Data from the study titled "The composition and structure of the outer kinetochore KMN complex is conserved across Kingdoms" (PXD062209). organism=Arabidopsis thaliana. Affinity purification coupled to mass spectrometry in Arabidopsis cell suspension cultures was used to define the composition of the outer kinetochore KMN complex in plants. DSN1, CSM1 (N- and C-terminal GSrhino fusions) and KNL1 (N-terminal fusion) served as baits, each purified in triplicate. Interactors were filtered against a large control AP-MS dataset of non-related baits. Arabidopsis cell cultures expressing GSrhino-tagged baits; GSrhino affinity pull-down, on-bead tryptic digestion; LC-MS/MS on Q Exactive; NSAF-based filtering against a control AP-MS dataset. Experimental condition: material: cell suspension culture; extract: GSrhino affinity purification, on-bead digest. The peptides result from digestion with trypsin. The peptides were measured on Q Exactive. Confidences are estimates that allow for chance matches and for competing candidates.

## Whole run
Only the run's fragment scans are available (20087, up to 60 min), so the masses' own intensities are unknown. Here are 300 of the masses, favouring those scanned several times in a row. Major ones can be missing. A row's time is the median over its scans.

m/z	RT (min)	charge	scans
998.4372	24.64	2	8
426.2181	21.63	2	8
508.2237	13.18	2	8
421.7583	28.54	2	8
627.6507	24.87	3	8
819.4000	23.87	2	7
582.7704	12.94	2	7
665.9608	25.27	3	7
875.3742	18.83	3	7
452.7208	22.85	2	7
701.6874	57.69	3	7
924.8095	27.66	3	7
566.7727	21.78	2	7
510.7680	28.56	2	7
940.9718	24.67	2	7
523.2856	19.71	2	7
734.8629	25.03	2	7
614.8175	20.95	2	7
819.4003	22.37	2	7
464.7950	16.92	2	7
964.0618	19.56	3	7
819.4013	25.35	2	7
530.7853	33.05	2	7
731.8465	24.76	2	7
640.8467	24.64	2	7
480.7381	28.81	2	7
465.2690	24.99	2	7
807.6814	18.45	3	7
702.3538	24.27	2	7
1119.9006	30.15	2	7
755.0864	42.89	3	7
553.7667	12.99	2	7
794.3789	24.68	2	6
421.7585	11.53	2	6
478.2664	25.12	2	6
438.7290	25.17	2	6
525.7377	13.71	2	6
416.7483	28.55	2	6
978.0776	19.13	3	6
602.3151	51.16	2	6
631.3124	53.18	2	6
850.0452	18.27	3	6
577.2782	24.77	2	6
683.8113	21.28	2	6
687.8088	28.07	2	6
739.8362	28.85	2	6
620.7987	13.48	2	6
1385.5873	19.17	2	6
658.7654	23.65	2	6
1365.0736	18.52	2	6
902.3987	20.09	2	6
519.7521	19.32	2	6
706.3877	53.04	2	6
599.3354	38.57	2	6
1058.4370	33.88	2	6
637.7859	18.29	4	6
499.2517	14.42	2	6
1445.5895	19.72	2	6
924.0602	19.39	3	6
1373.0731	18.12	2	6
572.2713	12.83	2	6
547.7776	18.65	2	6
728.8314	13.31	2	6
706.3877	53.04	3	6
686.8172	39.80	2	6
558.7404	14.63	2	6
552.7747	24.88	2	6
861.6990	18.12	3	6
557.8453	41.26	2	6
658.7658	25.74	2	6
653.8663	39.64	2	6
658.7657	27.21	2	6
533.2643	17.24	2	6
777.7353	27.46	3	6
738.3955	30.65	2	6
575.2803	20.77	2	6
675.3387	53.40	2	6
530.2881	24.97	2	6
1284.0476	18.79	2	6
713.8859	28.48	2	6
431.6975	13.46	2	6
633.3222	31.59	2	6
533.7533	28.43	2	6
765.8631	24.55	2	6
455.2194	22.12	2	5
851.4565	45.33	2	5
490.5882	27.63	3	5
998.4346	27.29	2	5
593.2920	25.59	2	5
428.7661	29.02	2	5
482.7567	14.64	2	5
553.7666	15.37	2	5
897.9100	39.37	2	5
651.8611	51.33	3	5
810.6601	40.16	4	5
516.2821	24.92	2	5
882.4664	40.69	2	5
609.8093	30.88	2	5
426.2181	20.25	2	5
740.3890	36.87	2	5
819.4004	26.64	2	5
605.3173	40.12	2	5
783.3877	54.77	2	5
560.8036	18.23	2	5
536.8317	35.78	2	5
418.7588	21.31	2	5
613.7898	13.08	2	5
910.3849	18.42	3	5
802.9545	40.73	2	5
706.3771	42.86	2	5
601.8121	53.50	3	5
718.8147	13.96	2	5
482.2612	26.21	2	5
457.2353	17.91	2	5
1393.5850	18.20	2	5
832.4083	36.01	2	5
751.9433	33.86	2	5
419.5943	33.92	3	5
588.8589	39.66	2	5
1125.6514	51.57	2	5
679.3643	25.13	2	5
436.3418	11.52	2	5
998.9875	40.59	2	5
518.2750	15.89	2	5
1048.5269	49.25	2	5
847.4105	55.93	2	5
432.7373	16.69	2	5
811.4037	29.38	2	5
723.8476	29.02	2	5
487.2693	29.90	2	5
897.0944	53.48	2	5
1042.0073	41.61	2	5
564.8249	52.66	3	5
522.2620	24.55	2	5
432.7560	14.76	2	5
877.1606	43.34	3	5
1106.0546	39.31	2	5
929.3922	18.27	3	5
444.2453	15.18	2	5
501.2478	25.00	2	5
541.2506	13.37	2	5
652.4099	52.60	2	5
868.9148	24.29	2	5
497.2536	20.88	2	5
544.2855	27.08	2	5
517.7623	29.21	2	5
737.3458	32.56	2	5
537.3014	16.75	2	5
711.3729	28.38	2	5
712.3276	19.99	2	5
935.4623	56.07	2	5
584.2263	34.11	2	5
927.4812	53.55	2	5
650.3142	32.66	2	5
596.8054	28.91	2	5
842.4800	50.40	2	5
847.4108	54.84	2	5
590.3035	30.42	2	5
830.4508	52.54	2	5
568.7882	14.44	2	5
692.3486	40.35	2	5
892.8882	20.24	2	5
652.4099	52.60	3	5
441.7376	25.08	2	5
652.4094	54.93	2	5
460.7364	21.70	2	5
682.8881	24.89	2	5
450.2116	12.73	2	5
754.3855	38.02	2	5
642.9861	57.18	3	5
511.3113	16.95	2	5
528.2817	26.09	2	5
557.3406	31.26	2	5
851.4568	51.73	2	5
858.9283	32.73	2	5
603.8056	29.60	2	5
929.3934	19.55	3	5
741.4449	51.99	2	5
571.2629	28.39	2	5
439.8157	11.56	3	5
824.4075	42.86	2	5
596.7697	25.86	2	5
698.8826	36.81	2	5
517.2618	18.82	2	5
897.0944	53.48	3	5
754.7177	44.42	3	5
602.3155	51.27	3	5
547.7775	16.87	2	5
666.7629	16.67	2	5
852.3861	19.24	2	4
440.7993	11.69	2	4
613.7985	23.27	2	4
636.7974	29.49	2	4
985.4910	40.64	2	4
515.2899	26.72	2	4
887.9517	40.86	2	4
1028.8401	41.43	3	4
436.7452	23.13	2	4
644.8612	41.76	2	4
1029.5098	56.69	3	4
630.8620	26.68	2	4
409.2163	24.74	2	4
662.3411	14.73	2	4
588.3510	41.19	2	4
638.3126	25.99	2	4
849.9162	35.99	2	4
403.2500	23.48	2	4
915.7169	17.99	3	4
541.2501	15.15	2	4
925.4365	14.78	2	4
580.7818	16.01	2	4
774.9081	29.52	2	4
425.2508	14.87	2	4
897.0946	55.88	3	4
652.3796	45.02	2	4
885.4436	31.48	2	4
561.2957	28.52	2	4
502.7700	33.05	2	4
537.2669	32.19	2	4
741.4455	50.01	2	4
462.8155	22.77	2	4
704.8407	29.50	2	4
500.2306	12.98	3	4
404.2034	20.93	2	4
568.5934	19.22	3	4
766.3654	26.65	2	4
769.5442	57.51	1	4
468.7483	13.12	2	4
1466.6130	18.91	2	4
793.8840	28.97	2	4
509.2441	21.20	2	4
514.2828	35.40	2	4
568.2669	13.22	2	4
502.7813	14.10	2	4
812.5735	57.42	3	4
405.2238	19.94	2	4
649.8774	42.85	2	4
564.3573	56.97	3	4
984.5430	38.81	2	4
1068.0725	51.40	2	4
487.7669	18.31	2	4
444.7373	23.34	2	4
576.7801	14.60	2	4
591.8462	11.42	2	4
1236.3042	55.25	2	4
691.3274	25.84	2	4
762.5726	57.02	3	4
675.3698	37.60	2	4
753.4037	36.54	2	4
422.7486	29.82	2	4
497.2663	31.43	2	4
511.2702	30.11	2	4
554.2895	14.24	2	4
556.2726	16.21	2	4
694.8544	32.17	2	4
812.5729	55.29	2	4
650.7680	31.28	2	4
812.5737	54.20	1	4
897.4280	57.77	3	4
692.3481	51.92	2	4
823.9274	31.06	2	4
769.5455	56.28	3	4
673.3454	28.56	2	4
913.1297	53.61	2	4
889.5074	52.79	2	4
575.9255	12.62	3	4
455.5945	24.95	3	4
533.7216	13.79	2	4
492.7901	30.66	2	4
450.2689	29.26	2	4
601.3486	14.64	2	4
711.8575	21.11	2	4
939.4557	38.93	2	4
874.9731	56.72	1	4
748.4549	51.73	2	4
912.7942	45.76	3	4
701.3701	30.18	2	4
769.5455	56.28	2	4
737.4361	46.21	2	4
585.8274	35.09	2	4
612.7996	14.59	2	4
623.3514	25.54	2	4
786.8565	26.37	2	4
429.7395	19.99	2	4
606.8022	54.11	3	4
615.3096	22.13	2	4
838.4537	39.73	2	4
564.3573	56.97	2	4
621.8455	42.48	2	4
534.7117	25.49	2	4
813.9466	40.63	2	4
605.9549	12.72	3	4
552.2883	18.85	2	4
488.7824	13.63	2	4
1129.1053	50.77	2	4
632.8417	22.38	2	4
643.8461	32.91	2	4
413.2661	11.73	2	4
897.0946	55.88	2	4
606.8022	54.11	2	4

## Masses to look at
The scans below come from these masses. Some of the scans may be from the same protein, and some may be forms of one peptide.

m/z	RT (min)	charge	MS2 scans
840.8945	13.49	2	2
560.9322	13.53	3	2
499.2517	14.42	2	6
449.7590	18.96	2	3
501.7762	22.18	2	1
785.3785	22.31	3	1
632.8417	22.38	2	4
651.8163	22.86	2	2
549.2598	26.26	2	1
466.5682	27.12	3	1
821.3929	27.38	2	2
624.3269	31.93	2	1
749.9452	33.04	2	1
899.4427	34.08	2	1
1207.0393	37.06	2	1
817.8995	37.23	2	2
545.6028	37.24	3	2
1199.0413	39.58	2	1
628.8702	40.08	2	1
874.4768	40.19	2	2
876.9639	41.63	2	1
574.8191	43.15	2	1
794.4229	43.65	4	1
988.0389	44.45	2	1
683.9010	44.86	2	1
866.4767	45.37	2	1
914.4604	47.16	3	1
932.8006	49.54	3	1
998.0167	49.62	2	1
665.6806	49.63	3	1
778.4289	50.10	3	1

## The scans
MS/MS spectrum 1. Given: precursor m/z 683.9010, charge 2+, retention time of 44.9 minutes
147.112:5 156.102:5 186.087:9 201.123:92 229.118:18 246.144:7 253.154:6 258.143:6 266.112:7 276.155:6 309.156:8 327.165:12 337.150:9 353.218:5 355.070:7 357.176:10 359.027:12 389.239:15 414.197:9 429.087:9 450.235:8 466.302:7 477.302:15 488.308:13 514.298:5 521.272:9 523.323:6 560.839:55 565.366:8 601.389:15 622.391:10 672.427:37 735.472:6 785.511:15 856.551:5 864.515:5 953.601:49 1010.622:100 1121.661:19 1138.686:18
Match: DIQGPALALVLEK (0.99)
Labelled peaks:
mz,ion
147.112,y1
186.087,internal QG
201.123,a2
229.118,b2
258.143,y2-H2O
276.155,y2
353.218,internal PALA
357.176,b3
389.239,y3
414.197,b4
466.302,internal PALAL
477.302,y9^2+
488.308,y4
560.839,y11-H2O^2+
565.366,internal PALALV
601.389,y5
672.427,y6
785.511,y7
856.551,y8
953.601,y9
1010.622,y10
1121.661,y11-NH3
1138.686,y11

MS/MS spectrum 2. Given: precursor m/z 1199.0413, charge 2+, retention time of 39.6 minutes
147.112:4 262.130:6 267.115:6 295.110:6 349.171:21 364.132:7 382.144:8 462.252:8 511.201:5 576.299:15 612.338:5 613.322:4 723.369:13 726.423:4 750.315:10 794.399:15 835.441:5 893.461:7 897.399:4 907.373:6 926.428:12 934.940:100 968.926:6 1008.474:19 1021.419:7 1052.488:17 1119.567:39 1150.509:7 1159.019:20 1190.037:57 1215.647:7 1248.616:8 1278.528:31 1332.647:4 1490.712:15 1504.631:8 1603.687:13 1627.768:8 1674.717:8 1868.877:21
Match: YMSFPGSHNQEPEVAFNISDK (0.99)
Labelled peaks:
mz,ion
147.112,y1
267.115,a2
295.110,b2
349.171,y3
364.132,b3-H2O
382.144,b3
462.252,y4
511.201,b4-H2O
576.299,y5
723.369,y6
794.399,y7
893.461,y8
907.373,b8
926.428,y17-NH3^2+
934.940,y17^2+
1008.474,y18^2+
1021.419,b9
1119.567,y10
1190.037,p-H2O^2+
1248.616,y11
1278.528,b11
1490.712,y13
1504.631,b13
1603.687,b14
1627.768,y14
1674.717,b15
1868.877,y17

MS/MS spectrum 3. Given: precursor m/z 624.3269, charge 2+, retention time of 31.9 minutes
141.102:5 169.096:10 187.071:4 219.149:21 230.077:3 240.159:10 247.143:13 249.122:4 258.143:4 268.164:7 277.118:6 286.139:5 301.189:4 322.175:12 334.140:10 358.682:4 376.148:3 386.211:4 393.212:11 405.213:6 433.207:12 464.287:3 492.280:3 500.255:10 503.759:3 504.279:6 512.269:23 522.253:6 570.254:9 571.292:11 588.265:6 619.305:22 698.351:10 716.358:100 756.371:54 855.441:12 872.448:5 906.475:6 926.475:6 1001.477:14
Match: [Gln->pyro-Glu]-QIPAVGQAGGPNR (0.99)
Labelled peaks:
mz,ion
268.164,internal PAV
322.175,b3
386.211,y3
393.212,b4
464.287,a5
492.280,b5
500.255,y5
503.759,y11-NH3^2+
512.269,y11^2+
571.292,y6
756.371,y8
855.441,y9
926.475,y10
Another precursor seems to contribute: VFEGVPPPYDK, charge 2, m/z 624.32; its peaks: b2 247.143, b4 433.207, y4 522.253, y5 619.305, y6 716.358, y8 872.448

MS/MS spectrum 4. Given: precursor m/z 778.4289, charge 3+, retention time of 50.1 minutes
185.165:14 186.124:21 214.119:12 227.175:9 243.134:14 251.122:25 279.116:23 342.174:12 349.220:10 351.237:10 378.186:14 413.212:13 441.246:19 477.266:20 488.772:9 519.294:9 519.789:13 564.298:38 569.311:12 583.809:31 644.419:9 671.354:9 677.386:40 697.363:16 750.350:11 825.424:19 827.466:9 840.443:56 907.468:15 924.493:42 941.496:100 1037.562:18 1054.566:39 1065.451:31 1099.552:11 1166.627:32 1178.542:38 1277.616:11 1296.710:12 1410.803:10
Match: NVQVQQQVIEIITYISSTAAK (0.99)
Labelled peaks:
mz,ion
186.124,a2
214.119,b2
227.175,internal II
243.134,internal IE
342.174,b3
441.246,b4
477.266,y5
564.298,y6
569.311,b5
677.386,y7
697.363,b6
825.424,b7
840.443,y8
907.468,b8-NH3
924.493,b8
941.496,y9
1037.562,b9
1054.566,y10
1166.627,b10
1296.710,y12

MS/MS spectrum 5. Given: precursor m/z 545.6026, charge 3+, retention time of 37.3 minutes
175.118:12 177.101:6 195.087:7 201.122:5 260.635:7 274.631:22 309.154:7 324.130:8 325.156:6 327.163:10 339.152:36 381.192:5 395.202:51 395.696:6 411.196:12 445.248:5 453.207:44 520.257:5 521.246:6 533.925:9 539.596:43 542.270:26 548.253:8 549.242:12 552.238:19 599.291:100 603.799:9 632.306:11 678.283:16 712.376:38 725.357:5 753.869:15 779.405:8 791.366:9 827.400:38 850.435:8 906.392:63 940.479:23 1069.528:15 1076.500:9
Match: QGSVGHELDLGFGYR (0.99)
Labelled peaks:
mz,ion
175.118,y1
195.087,internal GH
274.631,b6-H2O^2+
324.130,internal GHE
339.152,b7-H2O^2+
395.202,y3
395.696,b8-H2O^2+
411.196,b5-H2O
453.207,b9-H2O^2+
539.596,p-H2O^3+
542.270,y4
548.253,b6-H2O
549.242,b6-NH3
599.291,y5
603.799,y10^2+
632.306,y11^2+
678.283,b7-NH3
712.376,y6
725.357,y13^2+
753.869,y14^2+
791.366,b8-NH3
827.400,y7
906.392,b9-NH3
940.479,y8
1069.528,y9
1076.500,b11-NH3

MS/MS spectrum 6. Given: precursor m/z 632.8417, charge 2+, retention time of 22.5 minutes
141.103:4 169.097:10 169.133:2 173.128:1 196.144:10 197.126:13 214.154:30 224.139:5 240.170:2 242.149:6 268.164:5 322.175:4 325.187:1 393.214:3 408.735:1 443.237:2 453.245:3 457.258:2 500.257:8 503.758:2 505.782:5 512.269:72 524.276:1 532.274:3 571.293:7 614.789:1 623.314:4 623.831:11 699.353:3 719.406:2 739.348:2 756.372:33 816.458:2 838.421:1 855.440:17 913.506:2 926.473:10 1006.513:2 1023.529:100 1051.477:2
Compared with scan 3, this peptide measures about 17.03 Da heavier. Shared peaks include that scan's y5, y6, y8, y9, y10 and y11^2+.
Match: QIPAVGQAGGPNR (0.99)
Labelled peaks:
mz,ion
141.103,internal PA-CO
169.097,internal PA
214.154,a2
224.139,b2-H2O
242.149,b2
268.164,internal PAV
322.175,b3-NH3
325.187,internal PAVG
393.214,b4-NH3
443.237,y4
453.245,internal PAVGQ
500.257,y5
503.758,y11-NH3^2+
512.269,y11^2+
571.293,y6
623.831,p-H2O^2+
699.353,y7
739.348,y8-NH3
756.372,y8
838.421,y9-NH3
855.440,y9
926.473,y10
1023.529,y11

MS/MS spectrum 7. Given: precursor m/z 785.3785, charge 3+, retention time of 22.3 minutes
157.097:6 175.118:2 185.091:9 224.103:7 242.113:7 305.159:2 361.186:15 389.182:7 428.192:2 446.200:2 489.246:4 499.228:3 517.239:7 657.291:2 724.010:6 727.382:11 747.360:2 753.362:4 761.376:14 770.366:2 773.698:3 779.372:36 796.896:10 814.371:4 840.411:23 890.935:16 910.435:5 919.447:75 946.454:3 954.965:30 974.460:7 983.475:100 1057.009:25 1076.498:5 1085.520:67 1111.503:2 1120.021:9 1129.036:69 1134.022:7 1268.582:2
Match: PSGFGAGTSAPRPQSNDSHQLSR (0.99)
Labelled peaks:
mz,ion
157.097,a2
175.118,y1
185.091,b2
224.103,b3-H2O
242.113,b3
361.186,a4
389.182,b4
428.192,b5-H2O
446.200,b5
489.246,a6
499.228,b6-H2O
517.239,b6
657.291,b8-H2O
727.382,y6
761.376,y13^2+
779.372,p-H2O^3+
796.896,y14^2+
814.371,b17^2+
840.411,y15^2+
890.935,y16^2+
910.435,y17-H2O^2+
919.447,y17^2+
946.454,y18-NH3^2+
954.965,y18^2+
983.475,y19^2+
1057.009,y20^2+
1085.520,y21^2+
1120.021,y22-H2O^2+
1129.036,y22^2+

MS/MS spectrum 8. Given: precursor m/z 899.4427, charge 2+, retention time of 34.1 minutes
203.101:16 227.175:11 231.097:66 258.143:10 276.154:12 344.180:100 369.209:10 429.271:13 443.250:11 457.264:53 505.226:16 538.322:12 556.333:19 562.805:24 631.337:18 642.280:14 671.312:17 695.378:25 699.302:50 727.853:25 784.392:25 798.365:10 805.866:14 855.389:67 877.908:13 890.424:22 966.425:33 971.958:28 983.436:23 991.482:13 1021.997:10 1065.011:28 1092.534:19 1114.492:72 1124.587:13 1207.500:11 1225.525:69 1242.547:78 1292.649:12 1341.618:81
Match: TELLVQMQGVGHNDEK (0.99)
Labelled peaks:
mz,ion
203.101,a2
227.175,internal LL
231.097,b2
258.143,y2-H2O
276.154,y2
344.180,b3
429.271,a4
457.264,b4
505.226,y4
538.322,b5-H2O
556.333,b5
642.280,y5
671.312,y12^2+
699.302,y6
727.853,y13^2+
784.392,y14^2+
798.365,y7
855.389,y8
890.424,p-H2O^2+
966.425,y9-NH3
1114.492,y10
1225.525,y11-NH3
1242.547,y11
1341.618,y12

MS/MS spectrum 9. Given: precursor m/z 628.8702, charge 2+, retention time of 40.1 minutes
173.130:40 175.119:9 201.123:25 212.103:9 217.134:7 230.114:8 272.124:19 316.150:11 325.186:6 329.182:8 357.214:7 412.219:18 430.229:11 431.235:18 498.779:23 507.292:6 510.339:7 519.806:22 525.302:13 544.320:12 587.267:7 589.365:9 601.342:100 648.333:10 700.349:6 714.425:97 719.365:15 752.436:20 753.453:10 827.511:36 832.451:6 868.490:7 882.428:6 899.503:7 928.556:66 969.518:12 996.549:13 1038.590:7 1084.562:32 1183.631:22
Match: SLQTLLGIQQR (0.99)
Labelled peaks:
mz,ion
173.130,a2
175.119,y1
201.123,b2
212.103,internal QT-H2O
230.114,internal QT
329.182,b3
412.219,b4-H2O
430.229,b4
431.235,y3
519.806,y9-H2O^2+
525.302,b5-H2O
544.320,y4
601.342,y5
714.425,y6
827.511,y7
928.556,y8

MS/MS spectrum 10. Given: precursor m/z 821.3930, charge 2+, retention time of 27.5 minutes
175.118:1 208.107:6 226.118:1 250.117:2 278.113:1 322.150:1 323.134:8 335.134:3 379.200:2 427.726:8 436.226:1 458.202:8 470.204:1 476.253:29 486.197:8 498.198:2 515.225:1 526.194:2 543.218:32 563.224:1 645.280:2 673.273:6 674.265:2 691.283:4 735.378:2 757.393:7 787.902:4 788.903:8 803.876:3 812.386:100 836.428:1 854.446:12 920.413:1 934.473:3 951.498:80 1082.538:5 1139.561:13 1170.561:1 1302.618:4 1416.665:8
Match: QPNYGMPPPGSQVNR (0.99)
Labelled peaks:
mz,ion
175.118,y1
208.107,b2-H2O
226.118,b2
250.117,internal NY-CO
278.113,internal NY
322.150,b3-H2O
323.134,b3-NH3
335.134,internal NYG
379.200,y7^2+
427.726,y8^2+
476.253,y9^2+
486.197,b4-NH3
543.218,b5-NH3
563.224,internal PNYGM
673.273,b6-H2O
674.265,b6-NH3
691.283,b6
757.393,y7
812.386,p-H2O^2+
836.428,y8-H2O
854.446,y8
934.473,y9-NH3
951.498,y9
1082.538,y10
1139.561,y11
1302.618,y12
1416.665,y13

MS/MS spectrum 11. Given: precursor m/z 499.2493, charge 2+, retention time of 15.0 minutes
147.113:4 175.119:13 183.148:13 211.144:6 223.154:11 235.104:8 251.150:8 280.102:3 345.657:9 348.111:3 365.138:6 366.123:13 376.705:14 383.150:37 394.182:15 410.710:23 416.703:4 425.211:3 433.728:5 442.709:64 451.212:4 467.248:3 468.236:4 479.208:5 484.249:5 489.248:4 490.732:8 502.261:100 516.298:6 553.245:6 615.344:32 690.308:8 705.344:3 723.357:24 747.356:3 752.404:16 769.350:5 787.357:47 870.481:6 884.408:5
Match: MNHIPTER (0.90)
Labelled peaks:
mz,ion
175.119,y1
223.154,internal HI-CO
251.150,internal HI
365.138,b3-H2O
366.123,b3-NH3
376.705,y6^2+
383.150,b3
425.211,y7-NH3^2+
433.728,y7^2+
479.208,b4-NH3
484.249,y4-H2O
490.732,p-NH3^2+
502.261,y4
615.344,y5
752.404,y6
Another precursor seems to contribute: LPPHM[Oxidation]MQK, charge 2, m/z 499.25; its peaks: y1 147.113, b2 211.144, y4 553.245, y5 690.308, y6 787.357, y7 884.408

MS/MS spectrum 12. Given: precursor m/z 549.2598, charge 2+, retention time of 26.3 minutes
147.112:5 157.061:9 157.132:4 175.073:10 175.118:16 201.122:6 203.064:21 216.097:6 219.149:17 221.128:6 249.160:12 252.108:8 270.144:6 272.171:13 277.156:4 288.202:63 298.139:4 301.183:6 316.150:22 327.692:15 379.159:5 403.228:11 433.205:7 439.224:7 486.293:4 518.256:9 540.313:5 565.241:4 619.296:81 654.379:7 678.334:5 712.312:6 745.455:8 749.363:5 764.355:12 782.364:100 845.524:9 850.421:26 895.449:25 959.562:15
Match: SDLYTDDIR (0.99)
Labelled peaks:
mz,ion
175.073,a2
175.118,y1
203.064,b2
249.160,internal LY-CO
277.156,internal LY
288.202,y2
298.139,b3-H2O
316.150,b3
403.228,y3
439.224,y7-H2O^2+
518.256,y4
619.296,y5
764.355,y6-H2O
782.364,y6
895.449,y7

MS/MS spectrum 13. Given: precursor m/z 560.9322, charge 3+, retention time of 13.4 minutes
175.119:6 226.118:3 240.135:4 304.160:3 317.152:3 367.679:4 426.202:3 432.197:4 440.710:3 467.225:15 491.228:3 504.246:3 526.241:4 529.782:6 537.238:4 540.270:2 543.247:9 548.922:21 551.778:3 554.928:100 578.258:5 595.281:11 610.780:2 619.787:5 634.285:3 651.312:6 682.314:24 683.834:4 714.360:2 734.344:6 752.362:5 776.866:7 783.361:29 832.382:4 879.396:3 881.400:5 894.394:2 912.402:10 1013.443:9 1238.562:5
Match: QGEKPQTETSQYER (0.99)
Labelled peaks:
mz,ion
175.119,y1
226.118,internal PQ
304.160,y2
426.202,b4-NH3
440.710,b8-H2O^2+
467.225,y3
491.228,b9-H2O^2+
540.270,b5
554.928,p-H2O^3+
578.258,y4-NH3
595.281,y4
610.780,y10-H2O^2+
619.787,y10^2+
651.312,b6-NH3
682.314,y5
683.834,y11^2+
752.362,b7-NH3
776.866,y13^2+
783.361,y6
881.400,b8-NH3
894.394,y7-H2O
912.402,y7
1013.443,y8
1238.562,y10

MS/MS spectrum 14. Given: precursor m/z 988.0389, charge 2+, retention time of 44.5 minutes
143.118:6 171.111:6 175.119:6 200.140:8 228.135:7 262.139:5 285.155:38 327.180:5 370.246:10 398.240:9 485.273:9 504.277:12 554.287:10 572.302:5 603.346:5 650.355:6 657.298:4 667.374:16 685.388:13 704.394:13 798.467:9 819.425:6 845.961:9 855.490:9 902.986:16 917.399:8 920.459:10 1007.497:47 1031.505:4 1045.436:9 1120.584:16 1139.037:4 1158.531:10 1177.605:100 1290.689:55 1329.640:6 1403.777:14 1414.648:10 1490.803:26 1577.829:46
Match: AVNISSLLGISTDTVNKDK (0.99)
Labelled peaks:
mz,ion
143.118,a2
171.111,b2
200.140,internal NI-CO
228.135,internal NI
262.139,y2
285.155,b3
370.246,a4
398.240,b4
485.273,b5
504.277,y4
554.287,b6-H2O
572.302,b6
603.346,y5
667.374,b7-H2O
685.388,b7
704.394,y6
798.467,b8
819.425,y7
845.961,y16^2+
855.490,b9
902.986,y17^2+
920.459,y8
1007.497,y9
1120.584,y10
1177.605,y11
1290.689,y12
1403.777,y13
1490.803,y14
1577.829,y15

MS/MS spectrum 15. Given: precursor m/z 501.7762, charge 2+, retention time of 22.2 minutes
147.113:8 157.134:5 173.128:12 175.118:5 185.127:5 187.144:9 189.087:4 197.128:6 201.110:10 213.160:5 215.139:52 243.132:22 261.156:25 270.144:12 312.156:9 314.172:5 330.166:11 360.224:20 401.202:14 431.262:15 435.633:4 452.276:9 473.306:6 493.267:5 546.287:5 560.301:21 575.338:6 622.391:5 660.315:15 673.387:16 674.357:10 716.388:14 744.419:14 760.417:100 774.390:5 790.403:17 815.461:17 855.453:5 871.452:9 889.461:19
Match: LESIEAVNK (0.99)
Labelled peaks:
mz,ion
147.113,y1
215.139,a2
243.132,b2
261.156,y2
312.156,b3-H2O
314.172,internal IEA
330.166,b3
360.224,y3
401.202,internal SIEA
431.262,y4
493.267,p-NH3^2+
560.301,y5
673.387,y6
760.417,y7
871.452,y8-H2O
889.461,y8

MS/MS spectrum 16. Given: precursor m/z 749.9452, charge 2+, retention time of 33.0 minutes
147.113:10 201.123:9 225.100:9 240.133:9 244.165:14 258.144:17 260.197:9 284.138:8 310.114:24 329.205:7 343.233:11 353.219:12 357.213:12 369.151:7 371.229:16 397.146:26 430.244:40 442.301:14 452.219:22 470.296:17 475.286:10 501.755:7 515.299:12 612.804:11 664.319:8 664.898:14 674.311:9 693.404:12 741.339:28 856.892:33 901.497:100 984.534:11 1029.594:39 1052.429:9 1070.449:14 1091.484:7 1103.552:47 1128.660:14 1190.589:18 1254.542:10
Match: LGSLVKPETVSQLK (0.99)
Labelled peaks:
mz,ion
147.113,y1
201.123,internal SL
240.133,b3-H2O
258.144,b3
260.197,y2
343.233,a4
353.219,b4-H2O
357.213,internal GSLV
371.229,b4
442.301,a5
470.296,b5
475.286,y4
515.299,y9^2+
664.898,y12^2+
693.404,y13^2+
901.497,y8
1029.594,y9
1128.660,y10

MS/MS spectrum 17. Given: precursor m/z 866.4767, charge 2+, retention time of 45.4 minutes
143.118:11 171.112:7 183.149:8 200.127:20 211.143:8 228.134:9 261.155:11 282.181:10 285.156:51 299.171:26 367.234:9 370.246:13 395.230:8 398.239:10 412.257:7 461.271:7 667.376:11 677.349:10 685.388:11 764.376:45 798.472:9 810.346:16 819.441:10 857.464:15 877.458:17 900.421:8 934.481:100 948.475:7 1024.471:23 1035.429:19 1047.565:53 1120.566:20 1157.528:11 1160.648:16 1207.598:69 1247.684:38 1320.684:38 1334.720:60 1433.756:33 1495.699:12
Compared with scan 14, the neutral mass is about 243.12 Da lighter. Recurring here: that scan's b2, b3, b4, b7 and b8. Moved by the same mass: that scan's y4 to 261.155 (y2 here), y6 to 461.271 (y4 here), y8 to 677.349 (y6 here), y9 to 764.376 (y7 here), y10 to 877.458 (y8 here).
Match: AVNISSLLGISTDTVNK (0.99)
Labelled peaks:
mz,ion
143.118,a2
171.112,b2
228.134,internal NI
261.155,y2
285.156,b3
370.246,a4
398.239,b4
461.271,y4
667.376,b7-H2O
677.349,y6
685.388,b7
764.376,y7
798.472,b8
857.464,p-H2O^2+
877.458,y8
934.481,y9
1047.565,y10
1160.648,y11
1247.684,y12
1334.720,y13

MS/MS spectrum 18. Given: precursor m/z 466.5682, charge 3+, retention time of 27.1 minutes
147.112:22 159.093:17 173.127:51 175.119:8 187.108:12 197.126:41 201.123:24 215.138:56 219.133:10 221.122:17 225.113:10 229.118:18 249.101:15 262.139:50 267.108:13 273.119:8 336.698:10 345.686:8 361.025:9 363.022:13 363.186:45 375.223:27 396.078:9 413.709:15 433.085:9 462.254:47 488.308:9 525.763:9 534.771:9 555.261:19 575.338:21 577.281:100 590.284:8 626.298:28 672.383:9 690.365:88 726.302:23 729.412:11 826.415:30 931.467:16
Match: SLEHSDGPSILDK (0.99)
Labelled peaks:
mz,ion
147.112,y1
173.127,a2
201.123,b2
225.113,b4-H2O^2+
262.139,y2
336.698,y6^2+
375.223,y3
488.308,y4
525.763,y10-H2O^2+
534.771,y10^2+
575.338,y5
590.284,y11-H2O^2+
626.298,b12^2+
726.302,b7
729.412,y7
931.467,y9

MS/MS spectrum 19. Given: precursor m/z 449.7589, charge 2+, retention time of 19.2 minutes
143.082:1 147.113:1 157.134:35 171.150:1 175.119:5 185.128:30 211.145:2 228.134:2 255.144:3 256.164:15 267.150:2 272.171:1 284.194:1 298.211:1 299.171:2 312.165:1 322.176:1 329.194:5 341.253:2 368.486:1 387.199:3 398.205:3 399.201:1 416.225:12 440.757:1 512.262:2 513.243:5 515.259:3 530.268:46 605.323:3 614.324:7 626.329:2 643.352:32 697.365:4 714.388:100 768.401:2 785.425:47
Match: LAALNSGPR (0.99)
Labelled peaks:
mz,ion
143.082,internal AA
157.134,a2
175.119,y1
185.128,b2
228.134,internal LN
255.144,y2-NH3
256.164,b3
272.171,y2
299.171,internal ALN
312.165,y3-NH3
322.176,y6^2+
329.194,y3
399.201,y4-NH3
416.225,y4
440.757,p-H2O^2+
512.262,y5-H2O
513.243,y5-NH3
530.268,y5
626.329,y6-NH3
643.352,y6
697.365,y7-NH3
714.388,y7
768.401,y8-NH3
785.425,y8

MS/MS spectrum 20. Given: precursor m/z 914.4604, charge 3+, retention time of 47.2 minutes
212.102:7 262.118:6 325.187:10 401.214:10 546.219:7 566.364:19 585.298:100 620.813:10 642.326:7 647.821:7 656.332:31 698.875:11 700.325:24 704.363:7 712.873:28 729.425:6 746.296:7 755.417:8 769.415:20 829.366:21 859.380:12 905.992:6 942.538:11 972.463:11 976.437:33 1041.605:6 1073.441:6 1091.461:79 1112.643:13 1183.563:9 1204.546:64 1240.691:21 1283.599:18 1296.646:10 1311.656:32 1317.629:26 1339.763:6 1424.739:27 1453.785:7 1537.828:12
Match: KLPNLPGEFDEALLLDFEDPSPER (0.90)
Labelled peaks:
mz,ion
212.102,internal PN
325.187,internal LPN
401.214,y3
546.219,internal PGEFD
566.364,b5
585.298,y5
620.813,b11^2+
647.821,b12-NH3^2+
656.332,b12^2+
700.325,y6
704.363,b13-NH3^2+
712.873,b13^2+
769.415,b14^2+
829.366,y7
976.437,y8
1091.461,y9
1204.546,y10
1311.656,b12
1317.629,y11
1424.739,b13
1537.828,b14
Another precursor seems to contribute: FNLNVQAVNVLLDNVR, charge 2, m/z 914.51; its peaks: b2 262.118, y6 729.425, y8 942.538, y9 1041.605, y10 1112.643, y11 1240.691, y12 1339.763

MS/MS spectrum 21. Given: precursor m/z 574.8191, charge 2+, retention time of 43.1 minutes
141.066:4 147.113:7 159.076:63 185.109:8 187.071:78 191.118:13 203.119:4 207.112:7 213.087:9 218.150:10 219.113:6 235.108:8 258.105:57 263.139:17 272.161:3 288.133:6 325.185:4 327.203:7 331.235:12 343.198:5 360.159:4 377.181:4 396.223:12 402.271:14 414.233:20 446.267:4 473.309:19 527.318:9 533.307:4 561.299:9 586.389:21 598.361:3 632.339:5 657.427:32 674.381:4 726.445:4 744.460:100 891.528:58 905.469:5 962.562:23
Match: DAAFSALAAIAK (0.99)
Labelled peaks:
mz,ion
147.113,y1
159.076,a2
187.071,b2
191.118,internal AF-CO
207.112,internal FS-CO
218.150,y2
219.113,internal AF
235.108,internal FS
258.105,b3
272.161,internal SAL
327.203,internal ALAA
331.235,y3
343.198,internal SALA
377.181,internal AAFS
402.271,y4
446.267,y9^2+
473.309,y5
586.389,y6
657.427,y7
726.445,y8-H2O
744.460,y8
891.528,y9
962.562,y10

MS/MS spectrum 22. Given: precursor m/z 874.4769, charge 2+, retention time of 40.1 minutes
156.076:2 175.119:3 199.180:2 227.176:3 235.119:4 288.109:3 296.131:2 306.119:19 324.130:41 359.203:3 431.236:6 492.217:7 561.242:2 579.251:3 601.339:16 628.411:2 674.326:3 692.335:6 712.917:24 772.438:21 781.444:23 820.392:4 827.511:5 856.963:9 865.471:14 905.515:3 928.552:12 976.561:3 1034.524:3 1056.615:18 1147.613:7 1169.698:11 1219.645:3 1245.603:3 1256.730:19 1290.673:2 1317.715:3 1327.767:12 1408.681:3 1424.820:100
Relative to scan 9, this peptide measures about 491.21 Da heavier. Recurring here: scan 9's y1, y3, y5, y7 and y8. Moved by the same mass: scan 9's b2 to 692.335 (b7 here), b3 to 820.392 (b8 here).
Match: GEHPASLQTLLGIQQR (0.99)
Labelled peaks:
mz,ion
175.119,y1
199.180,internal LL-CO
227.176,internal LL
235.119,internal HP
306.119,b3-H2O
324.130,b3
431.236,y3
492.217,b5
561.242,b6-H2O
579.251,b6
601.339,y5
674.326,b7-H2O
692.335,b7
712.917,y13^2+
772.438,y14-H2O^2+
781.444,y14^2+
820.392,b8
827.511,y7
865.471,p-H2O^2+
928.552,y8
1034.524,b10
1056.615,y9
1147.613,b11
1169.698,y10
1256.730,y11
1317.715,b13
1327.767,y12
1424.820,y13
Another precursor seems to contribute: ALSDAADQANYGLAVLR, charge 2, m/z 874.45; its peaks: y6 628.411, y8 905.515, y9 976.561, y11 1219.645, y12 1290.673

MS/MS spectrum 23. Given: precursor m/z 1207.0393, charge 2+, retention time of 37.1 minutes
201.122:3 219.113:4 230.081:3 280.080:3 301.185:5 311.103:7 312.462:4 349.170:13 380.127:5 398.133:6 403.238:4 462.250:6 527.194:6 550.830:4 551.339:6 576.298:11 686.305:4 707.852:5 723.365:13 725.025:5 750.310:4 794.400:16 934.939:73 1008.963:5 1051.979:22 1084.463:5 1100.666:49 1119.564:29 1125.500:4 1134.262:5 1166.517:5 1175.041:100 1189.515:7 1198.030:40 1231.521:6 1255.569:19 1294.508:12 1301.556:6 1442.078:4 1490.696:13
Against scan 2, this peptide measures about 16.00 Da heavier. The peaks in common include scan 2's y3, y4, y5, y6, y7, y10, y13 and y17^2+. Shifted by that mass: that scan's b2 to 311.103, b3 to 398.133, b11 to 1294.508.
Match: YM[Oxidation]SFPGSHNQEPEVAFNISDK (0.99)
Labelled peaks:
mz,ion
201.122,internal IS
219.113,internal AF
311.103,b2
349.170,y3
380.127,b3-H2O
398.133,b3
462.250,y4
527.194,b4-H2O
576.298,y5
723.365,y6
794.400,y7
934.939,y17^2+
1051.979,y19^2+
1119.564,y10
1125.500,y20^2+
1175.041,p-CH4SO^2+
1198.030,p-H2O^2+
1294.508,b11
1490.696,y13

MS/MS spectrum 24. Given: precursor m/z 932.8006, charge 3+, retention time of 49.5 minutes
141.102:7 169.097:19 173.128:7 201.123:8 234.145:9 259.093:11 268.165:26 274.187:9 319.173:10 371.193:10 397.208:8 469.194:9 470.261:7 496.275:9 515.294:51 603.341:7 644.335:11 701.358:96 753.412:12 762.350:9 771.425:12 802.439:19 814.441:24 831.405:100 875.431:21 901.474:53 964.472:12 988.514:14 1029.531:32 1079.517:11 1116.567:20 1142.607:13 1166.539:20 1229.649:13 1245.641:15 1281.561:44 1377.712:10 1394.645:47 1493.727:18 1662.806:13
Match: SLTLENLFGSAFMNELQSIGEPVSGR (0.90)
Labelled peaks:
mz,ion
173.128,a2
201.123,b2
319.173,y3
371.193,internal ELQ
397.208,internal IGEP
470.261,internal LENL
515.294,y5
644.335,y6
701.358,y7
753.412,b7-H2O
771.425,b7
814.441,y8
901.474,y9
1029.531,y10
1116.567,b11-NH3
1142.607,y11

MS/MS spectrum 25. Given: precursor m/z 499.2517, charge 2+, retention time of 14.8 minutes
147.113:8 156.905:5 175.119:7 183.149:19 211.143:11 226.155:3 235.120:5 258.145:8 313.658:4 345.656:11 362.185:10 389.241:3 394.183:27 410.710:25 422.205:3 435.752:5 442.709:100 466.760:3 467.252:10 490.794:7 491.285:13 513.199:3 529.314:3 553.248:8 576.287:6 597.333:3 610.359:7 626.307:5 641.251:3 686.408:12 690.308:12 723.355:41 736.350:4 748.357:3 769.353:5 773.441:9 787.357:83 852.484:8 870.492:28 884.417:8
Match: LPPHMM[Oxidation]QK (0.98)
Labelled peaks:
mz,ion
147.113,y1
183.149,a2
211.143,b2
235.120,internal PH
258.145,y2-NH3
313.658,y5-CH4SO^2+
345.656,y5^2+
362.185,y6-CH4SO^2+
394.183,y6^2+
410.710,y7-CH4SO^2+
422.205,y3
442.709,y7^2+
467.252,p-CH4SO^2+
553.248,y4
626.307,y5-CH4SO
641.251,internal PHMM[Oxidation]Q
690.308,y5
723.355,y6-CH4SO
787.357,y6
884.417,y7
Another precursor seems to contribute: KPSPTVIEK, charge 2, m/z 499.80; its peaks: b2 226.155, y3 389.241, b6 610.359, y6 686.408, y7 773.441, b8 852.484, y8 870.492

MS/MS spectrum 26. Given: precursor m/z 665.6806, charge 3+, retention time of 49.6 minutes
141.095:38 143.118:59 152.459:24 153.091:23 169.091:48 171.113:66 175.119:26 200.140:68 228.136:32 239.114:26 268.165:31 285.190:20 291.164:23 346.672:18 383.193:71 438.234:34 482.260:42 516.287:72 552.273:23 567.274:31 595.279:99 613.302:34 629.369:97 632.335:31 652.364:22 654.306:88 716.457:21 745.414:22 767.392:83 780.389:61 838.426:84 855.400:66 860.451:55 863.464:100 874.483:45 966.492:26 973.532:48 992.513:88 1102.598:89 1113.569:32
Match: AVVPAVDVMFQALSEFGSK (0.99)
Labelled peaks:
mz,ion
143.118,a2
171.113,b2
268.165,internal VPA
291.164,y3
383.193,internal PAVD
438.234,y4
482.260,internal PAVDV
567.274,y5
613.302,internal PAVDVM
652.364,b7
654.306,y6
767.392,y7
838.426,y8
966.492,y9
1113.569,y10

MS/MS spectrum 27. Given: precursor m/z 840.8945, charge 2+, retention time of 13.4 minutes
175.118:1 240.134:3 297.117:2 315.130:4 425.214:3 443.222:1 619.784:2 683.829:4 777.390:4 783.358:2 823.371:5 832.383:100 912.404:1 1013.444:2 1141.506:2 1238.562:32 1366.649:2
Same neutral mass as scan 13, at another charge and at about the same time. The peaks in common include scan 13's y1, y6, y7, y8, y10, y10^2+ and y11^2+.
Match: QGEKPQTETSQYER (0.99)
Labelled peaks:
mz,ion
175.118,y1
297.117,b3-H2O
315.130,b3
425.214,b4-H2O
443.222,b4
619.784,y10^2+
683.829,y11^2+
783.358,y6
832.383,p-NH3^2+
912.404,y7
1013.444,y8
1141.506,y9
1238.562,y10
1366.649,y11

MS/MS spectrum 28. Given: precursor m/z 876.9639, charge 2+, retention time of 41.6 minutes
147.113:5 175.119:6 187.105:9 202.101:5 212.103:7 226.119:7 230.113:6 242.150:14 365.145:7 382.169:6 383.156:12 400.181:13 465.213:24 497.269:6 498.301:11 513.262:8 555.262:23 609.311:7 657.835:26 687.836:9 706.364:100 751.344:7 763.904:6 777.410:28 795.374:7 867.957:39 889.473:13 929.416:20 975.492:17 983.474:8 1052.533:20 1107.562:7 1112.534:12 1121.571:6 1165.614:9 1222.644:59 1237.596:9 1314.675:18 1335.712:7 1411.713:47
Match: QTSTIGLYDLYHITK (0.99)
Labelled peaks:
mz,ion
147.113,y1
212.103,b2-H2O
230.113,b2
400.181,b4-H2O
498.301,y4
513.262,b5-H2O
687.836,b12-H2O^2+
867.957,p-H2O^2+
889.473,y7
1052.533,y8
1165.614,y9
1222.644,y10
1237.596,b11-H2O
1335.712,y11

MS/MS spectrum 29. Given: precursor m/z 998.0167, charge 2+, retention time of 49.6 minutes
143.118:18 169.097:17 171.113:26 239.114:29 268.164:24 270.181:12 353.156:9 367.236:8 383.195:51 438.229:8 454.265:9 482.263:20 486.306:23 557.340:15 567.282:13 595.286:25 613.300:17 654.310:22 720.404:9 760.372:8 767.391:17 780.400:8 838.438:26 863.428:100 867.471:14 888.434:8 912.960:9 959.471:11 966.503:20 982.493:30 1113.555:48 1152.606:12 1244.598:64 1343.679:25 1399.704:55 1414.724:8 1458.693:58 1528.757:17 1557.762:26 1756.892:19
Same neutral mass as scan 26, at another charge and at about the same time. Recurring here: scan 26's b2, y4, y5, y6, y7, y8, y9 and y10.
Match: AVVPAVDVMFQALSEFGSK (0.99)
Labelled peaks:
mz,ion
143.118,a2
169.097,internal PA
171.113,b2
268.164,internal VPA
270.181,b3
367.236,b4
383.195,internal PAVD
438.229,y4
482.263,internal PAVDV
567.282,y5
613.300,internal PAVDVM
654.310,y6
767.391,y7
838.438,y8
863.428,y16^2+
912.960,y17^2+
966.503,y9
1113.555,y10
1244.598,y11
1343.679,y12
1458.693,y13
1557.762,y14

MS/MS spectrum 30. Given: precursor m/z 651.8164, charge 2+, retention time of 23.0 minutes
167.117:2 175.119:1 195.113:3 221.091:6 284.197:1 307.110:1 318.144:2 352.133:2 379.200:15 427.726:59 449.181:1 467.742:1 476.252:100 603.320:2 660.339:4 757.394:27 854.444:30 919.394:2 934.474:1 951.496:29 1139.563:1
Against scan 10, this peptide measures about 339.15 Da lighter. The peaks in common include that scan's y1, y7, y7^2+, y8, y8^2+, y9, y9^2+ and y11. Moved by the same mass: scan 10's b6 to 352.133 (b3 here).
Match: YGMPPPGSQVNR (0.99)
Labelled peaks:
mz,ion
167.117,internal PP-CO
175.119,y1
195.113,internal PP
221.091,b2
352.133,b3
379.200,y7^2+
427.726,y8^2+
449.181,b4
467.742,y9-NH3^2+
476.252,y9^2+
603.320,y5
660.339,y6
757.394,y7
854.444,y8
934.474,y9-NH3
951.496,y9
1139.563,y11

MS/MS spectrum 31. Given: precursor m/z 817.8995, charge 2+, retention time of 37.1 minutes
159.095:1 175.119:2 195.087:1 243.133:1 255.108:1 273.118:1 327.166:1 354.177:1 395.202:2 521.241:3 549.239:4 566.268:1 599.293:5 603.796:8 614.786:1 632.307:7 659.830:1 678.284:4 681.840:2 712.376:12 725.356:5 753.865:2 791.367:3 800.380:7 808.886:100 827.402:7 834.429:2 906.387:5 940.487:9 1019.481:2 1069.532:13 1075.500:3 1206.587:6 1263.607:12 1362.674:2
Same neutral mass as scan 5, in a different charge state and at about the same time. Shared peaks include that scan's y6, y7, y8, y9, y10^2+, y11^2+, y13^2+ and y14^2+.
Match: QGSVGHELDLGFGYR (0.99)
Labelled peaks:
mz,ion
175.119,y1
195.087,internal GH
243.133,internal EL
255.108,b3-H2O
273.118,b3
354.177,b4-H2O
395.202,y3
549.239,b6-NH3
566.268,b6
599.293,y5
603.796,y10^2+
632.307,y11^2+
678.284,b7-NH3
681.840,y12^2+
712.376,y6
725.356,y13^2+
753.865,y14^2+
791.367,b8-NH3
808.886,p-H2O^2+
827.402,y7
906.387,b9-NH3
940.487,y8
1019.481,b10-NH3
1069.532,y9
1206.587,y10
1263.607,y11
1362.674,y12

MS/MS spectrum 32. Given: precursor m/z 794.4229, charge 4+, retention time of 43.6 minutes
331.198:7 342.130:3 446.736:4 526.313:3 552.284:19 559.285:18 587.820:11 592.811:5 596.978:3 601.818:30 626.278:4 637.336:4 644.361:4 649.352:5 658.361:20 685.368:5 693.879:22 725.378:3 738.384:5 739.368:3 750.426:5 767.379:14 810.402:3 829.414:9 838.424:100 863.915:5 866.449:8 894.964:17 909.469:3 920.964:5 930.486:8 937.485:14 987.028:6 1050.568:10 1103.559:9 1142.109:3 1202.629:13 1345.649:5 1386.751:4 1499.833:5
Match: NQIR[Methyl]PDGPPGGVLALPEDGNLLAVGGHANPSK (0.35)
Labelled peaks:
mz,ion
331.198,y3
342.130,internal PED
446.736,b8^2+
526.313,b4
552.284,b11^2+
559.285,y17^3+
592.811,b12-H2O^2+
596.978,y18^3+
601.818,b12^2+
626.278,internal PEDGNL
649.352,b13-H2O^2+
658.361,b13^2+
685.368,b14-NH3^2+
693.879,b14^2+
725.378,y15^2+
738.384,b6
750.426,b15^2+
767.379,y8
829.414,y17-H2O^2+
838.424,y17^2+
866.449,y9
894.964,y18^2+
930.486,y19^2+
937.485,y10
987.028,y20^2+
1050.568,y11
1103.559,b11
1142.109,y24^2+
1202.629,b12
1386.751,b14
1499.833,b15

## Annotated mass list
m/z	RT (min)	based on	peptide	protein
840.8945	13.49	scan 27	QGEKPQTETSQYER	CBE1
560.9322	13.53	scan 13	QGEKPQTETSQYER	CBE1
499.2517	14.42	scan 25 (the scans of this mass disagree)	LPPHMM[Oxidation]QK	CBE1
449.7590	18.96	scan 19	LAALNSGPR	CBE1
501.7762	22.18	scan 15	LESIEAVNK	MOR1
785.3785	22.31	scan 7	PSGFGAGTSAPRPQSNDSHQLSR	CBE1
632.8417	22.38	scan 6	QIPAVGQAGGPNR	CBE1
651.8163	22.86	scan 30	YGMPPPGSQVNR	CBE1
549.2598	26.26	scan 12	SDLYTDDIR	MOR1
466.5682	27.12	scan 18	SLEHSDGPSILDK	CBE1
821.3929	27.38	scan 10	QPNYGMPPPGSQVNR	CBE1
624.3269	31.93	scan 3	[Gln->pyro-Glu]-QIPAVGQAGGPNR	CBE1
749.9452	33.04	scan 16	LGSLVKPETVSQLK	MOR1
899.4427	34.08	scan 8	TELLVQMQGVGHNDEK	SKD1
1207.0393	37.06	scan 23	YM[Oxidation]SFPGSHNQEPEVAFNISDK	CBE1
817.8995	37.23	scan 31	QGSVGHELDLGFGYR	CBE1
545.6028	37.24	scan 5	QGSVGHELDLGFGYR	CBE1
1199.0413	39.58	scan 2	YMSFPGSHNQEPEVAFNISDK	CBE1
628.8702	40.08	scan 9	SLQTLLGIQQR	CBE1
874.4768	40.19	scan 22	GEHPASLQTLLGIQQR	CBE1
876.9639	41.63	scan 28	QTSTIGLYDLYHITK	MOR1
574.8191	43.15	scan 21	DAAFSALAAIAK	MOR1
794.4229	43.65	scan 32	NQIR[Methyl]PDGPPGGVLALPEDGNLLAVGGHANPSK (only a guess)	CBE1, if the peptide is right
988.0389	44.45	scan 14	AVNISSLLGISTDTVNKDK	CBE1
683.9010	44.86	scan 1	DIQGPALALVLEK	MOR1
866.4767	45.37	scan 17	AVNISSLLGISTDTVNK	CBE1
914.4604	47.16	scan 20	KLPNLPGEFDEALLLDFEDPSPER	CBE1
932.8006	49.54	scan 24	SLTLENLFGSAFMNELQSIGEPVSGR	CBE1
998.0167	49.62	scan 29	AVVPAVDVMFQALSEFGSK	MOR1
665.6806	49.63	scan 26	AVVPAVDVMFQALSEFGSK	MOR1
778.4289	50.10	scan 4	NVQVQQQVIEIITYISSTAAK	MOR1

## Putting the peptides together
- Scans 1, 4, 12, 15, 16, 21, 26, 28 and 29: 8 peptides of Protein MOR1 (MOR1, Q94FN2). These scans cover residues 145-163, 464-475, 599-612, 657-677, 871-879, 1054-1066, 1790-1804 and 1879-1887 of its 1978 residues.
- Scans 2, 3, 5, 6, 7, 9, 10, 13, 14, 17, 18, 19, 20, 22, 23, 24, 25, 27, 30 and 31: 16 peptides of Chorismate synthase (CBE1, Q56YR0). These scans cover residues 46-69, 159-181, 318-331, 381-399, 432-444, 664-689, 745-774, 869-876, 928-958 and 964-991 of its 991 residues. Scan 32 may belong here too.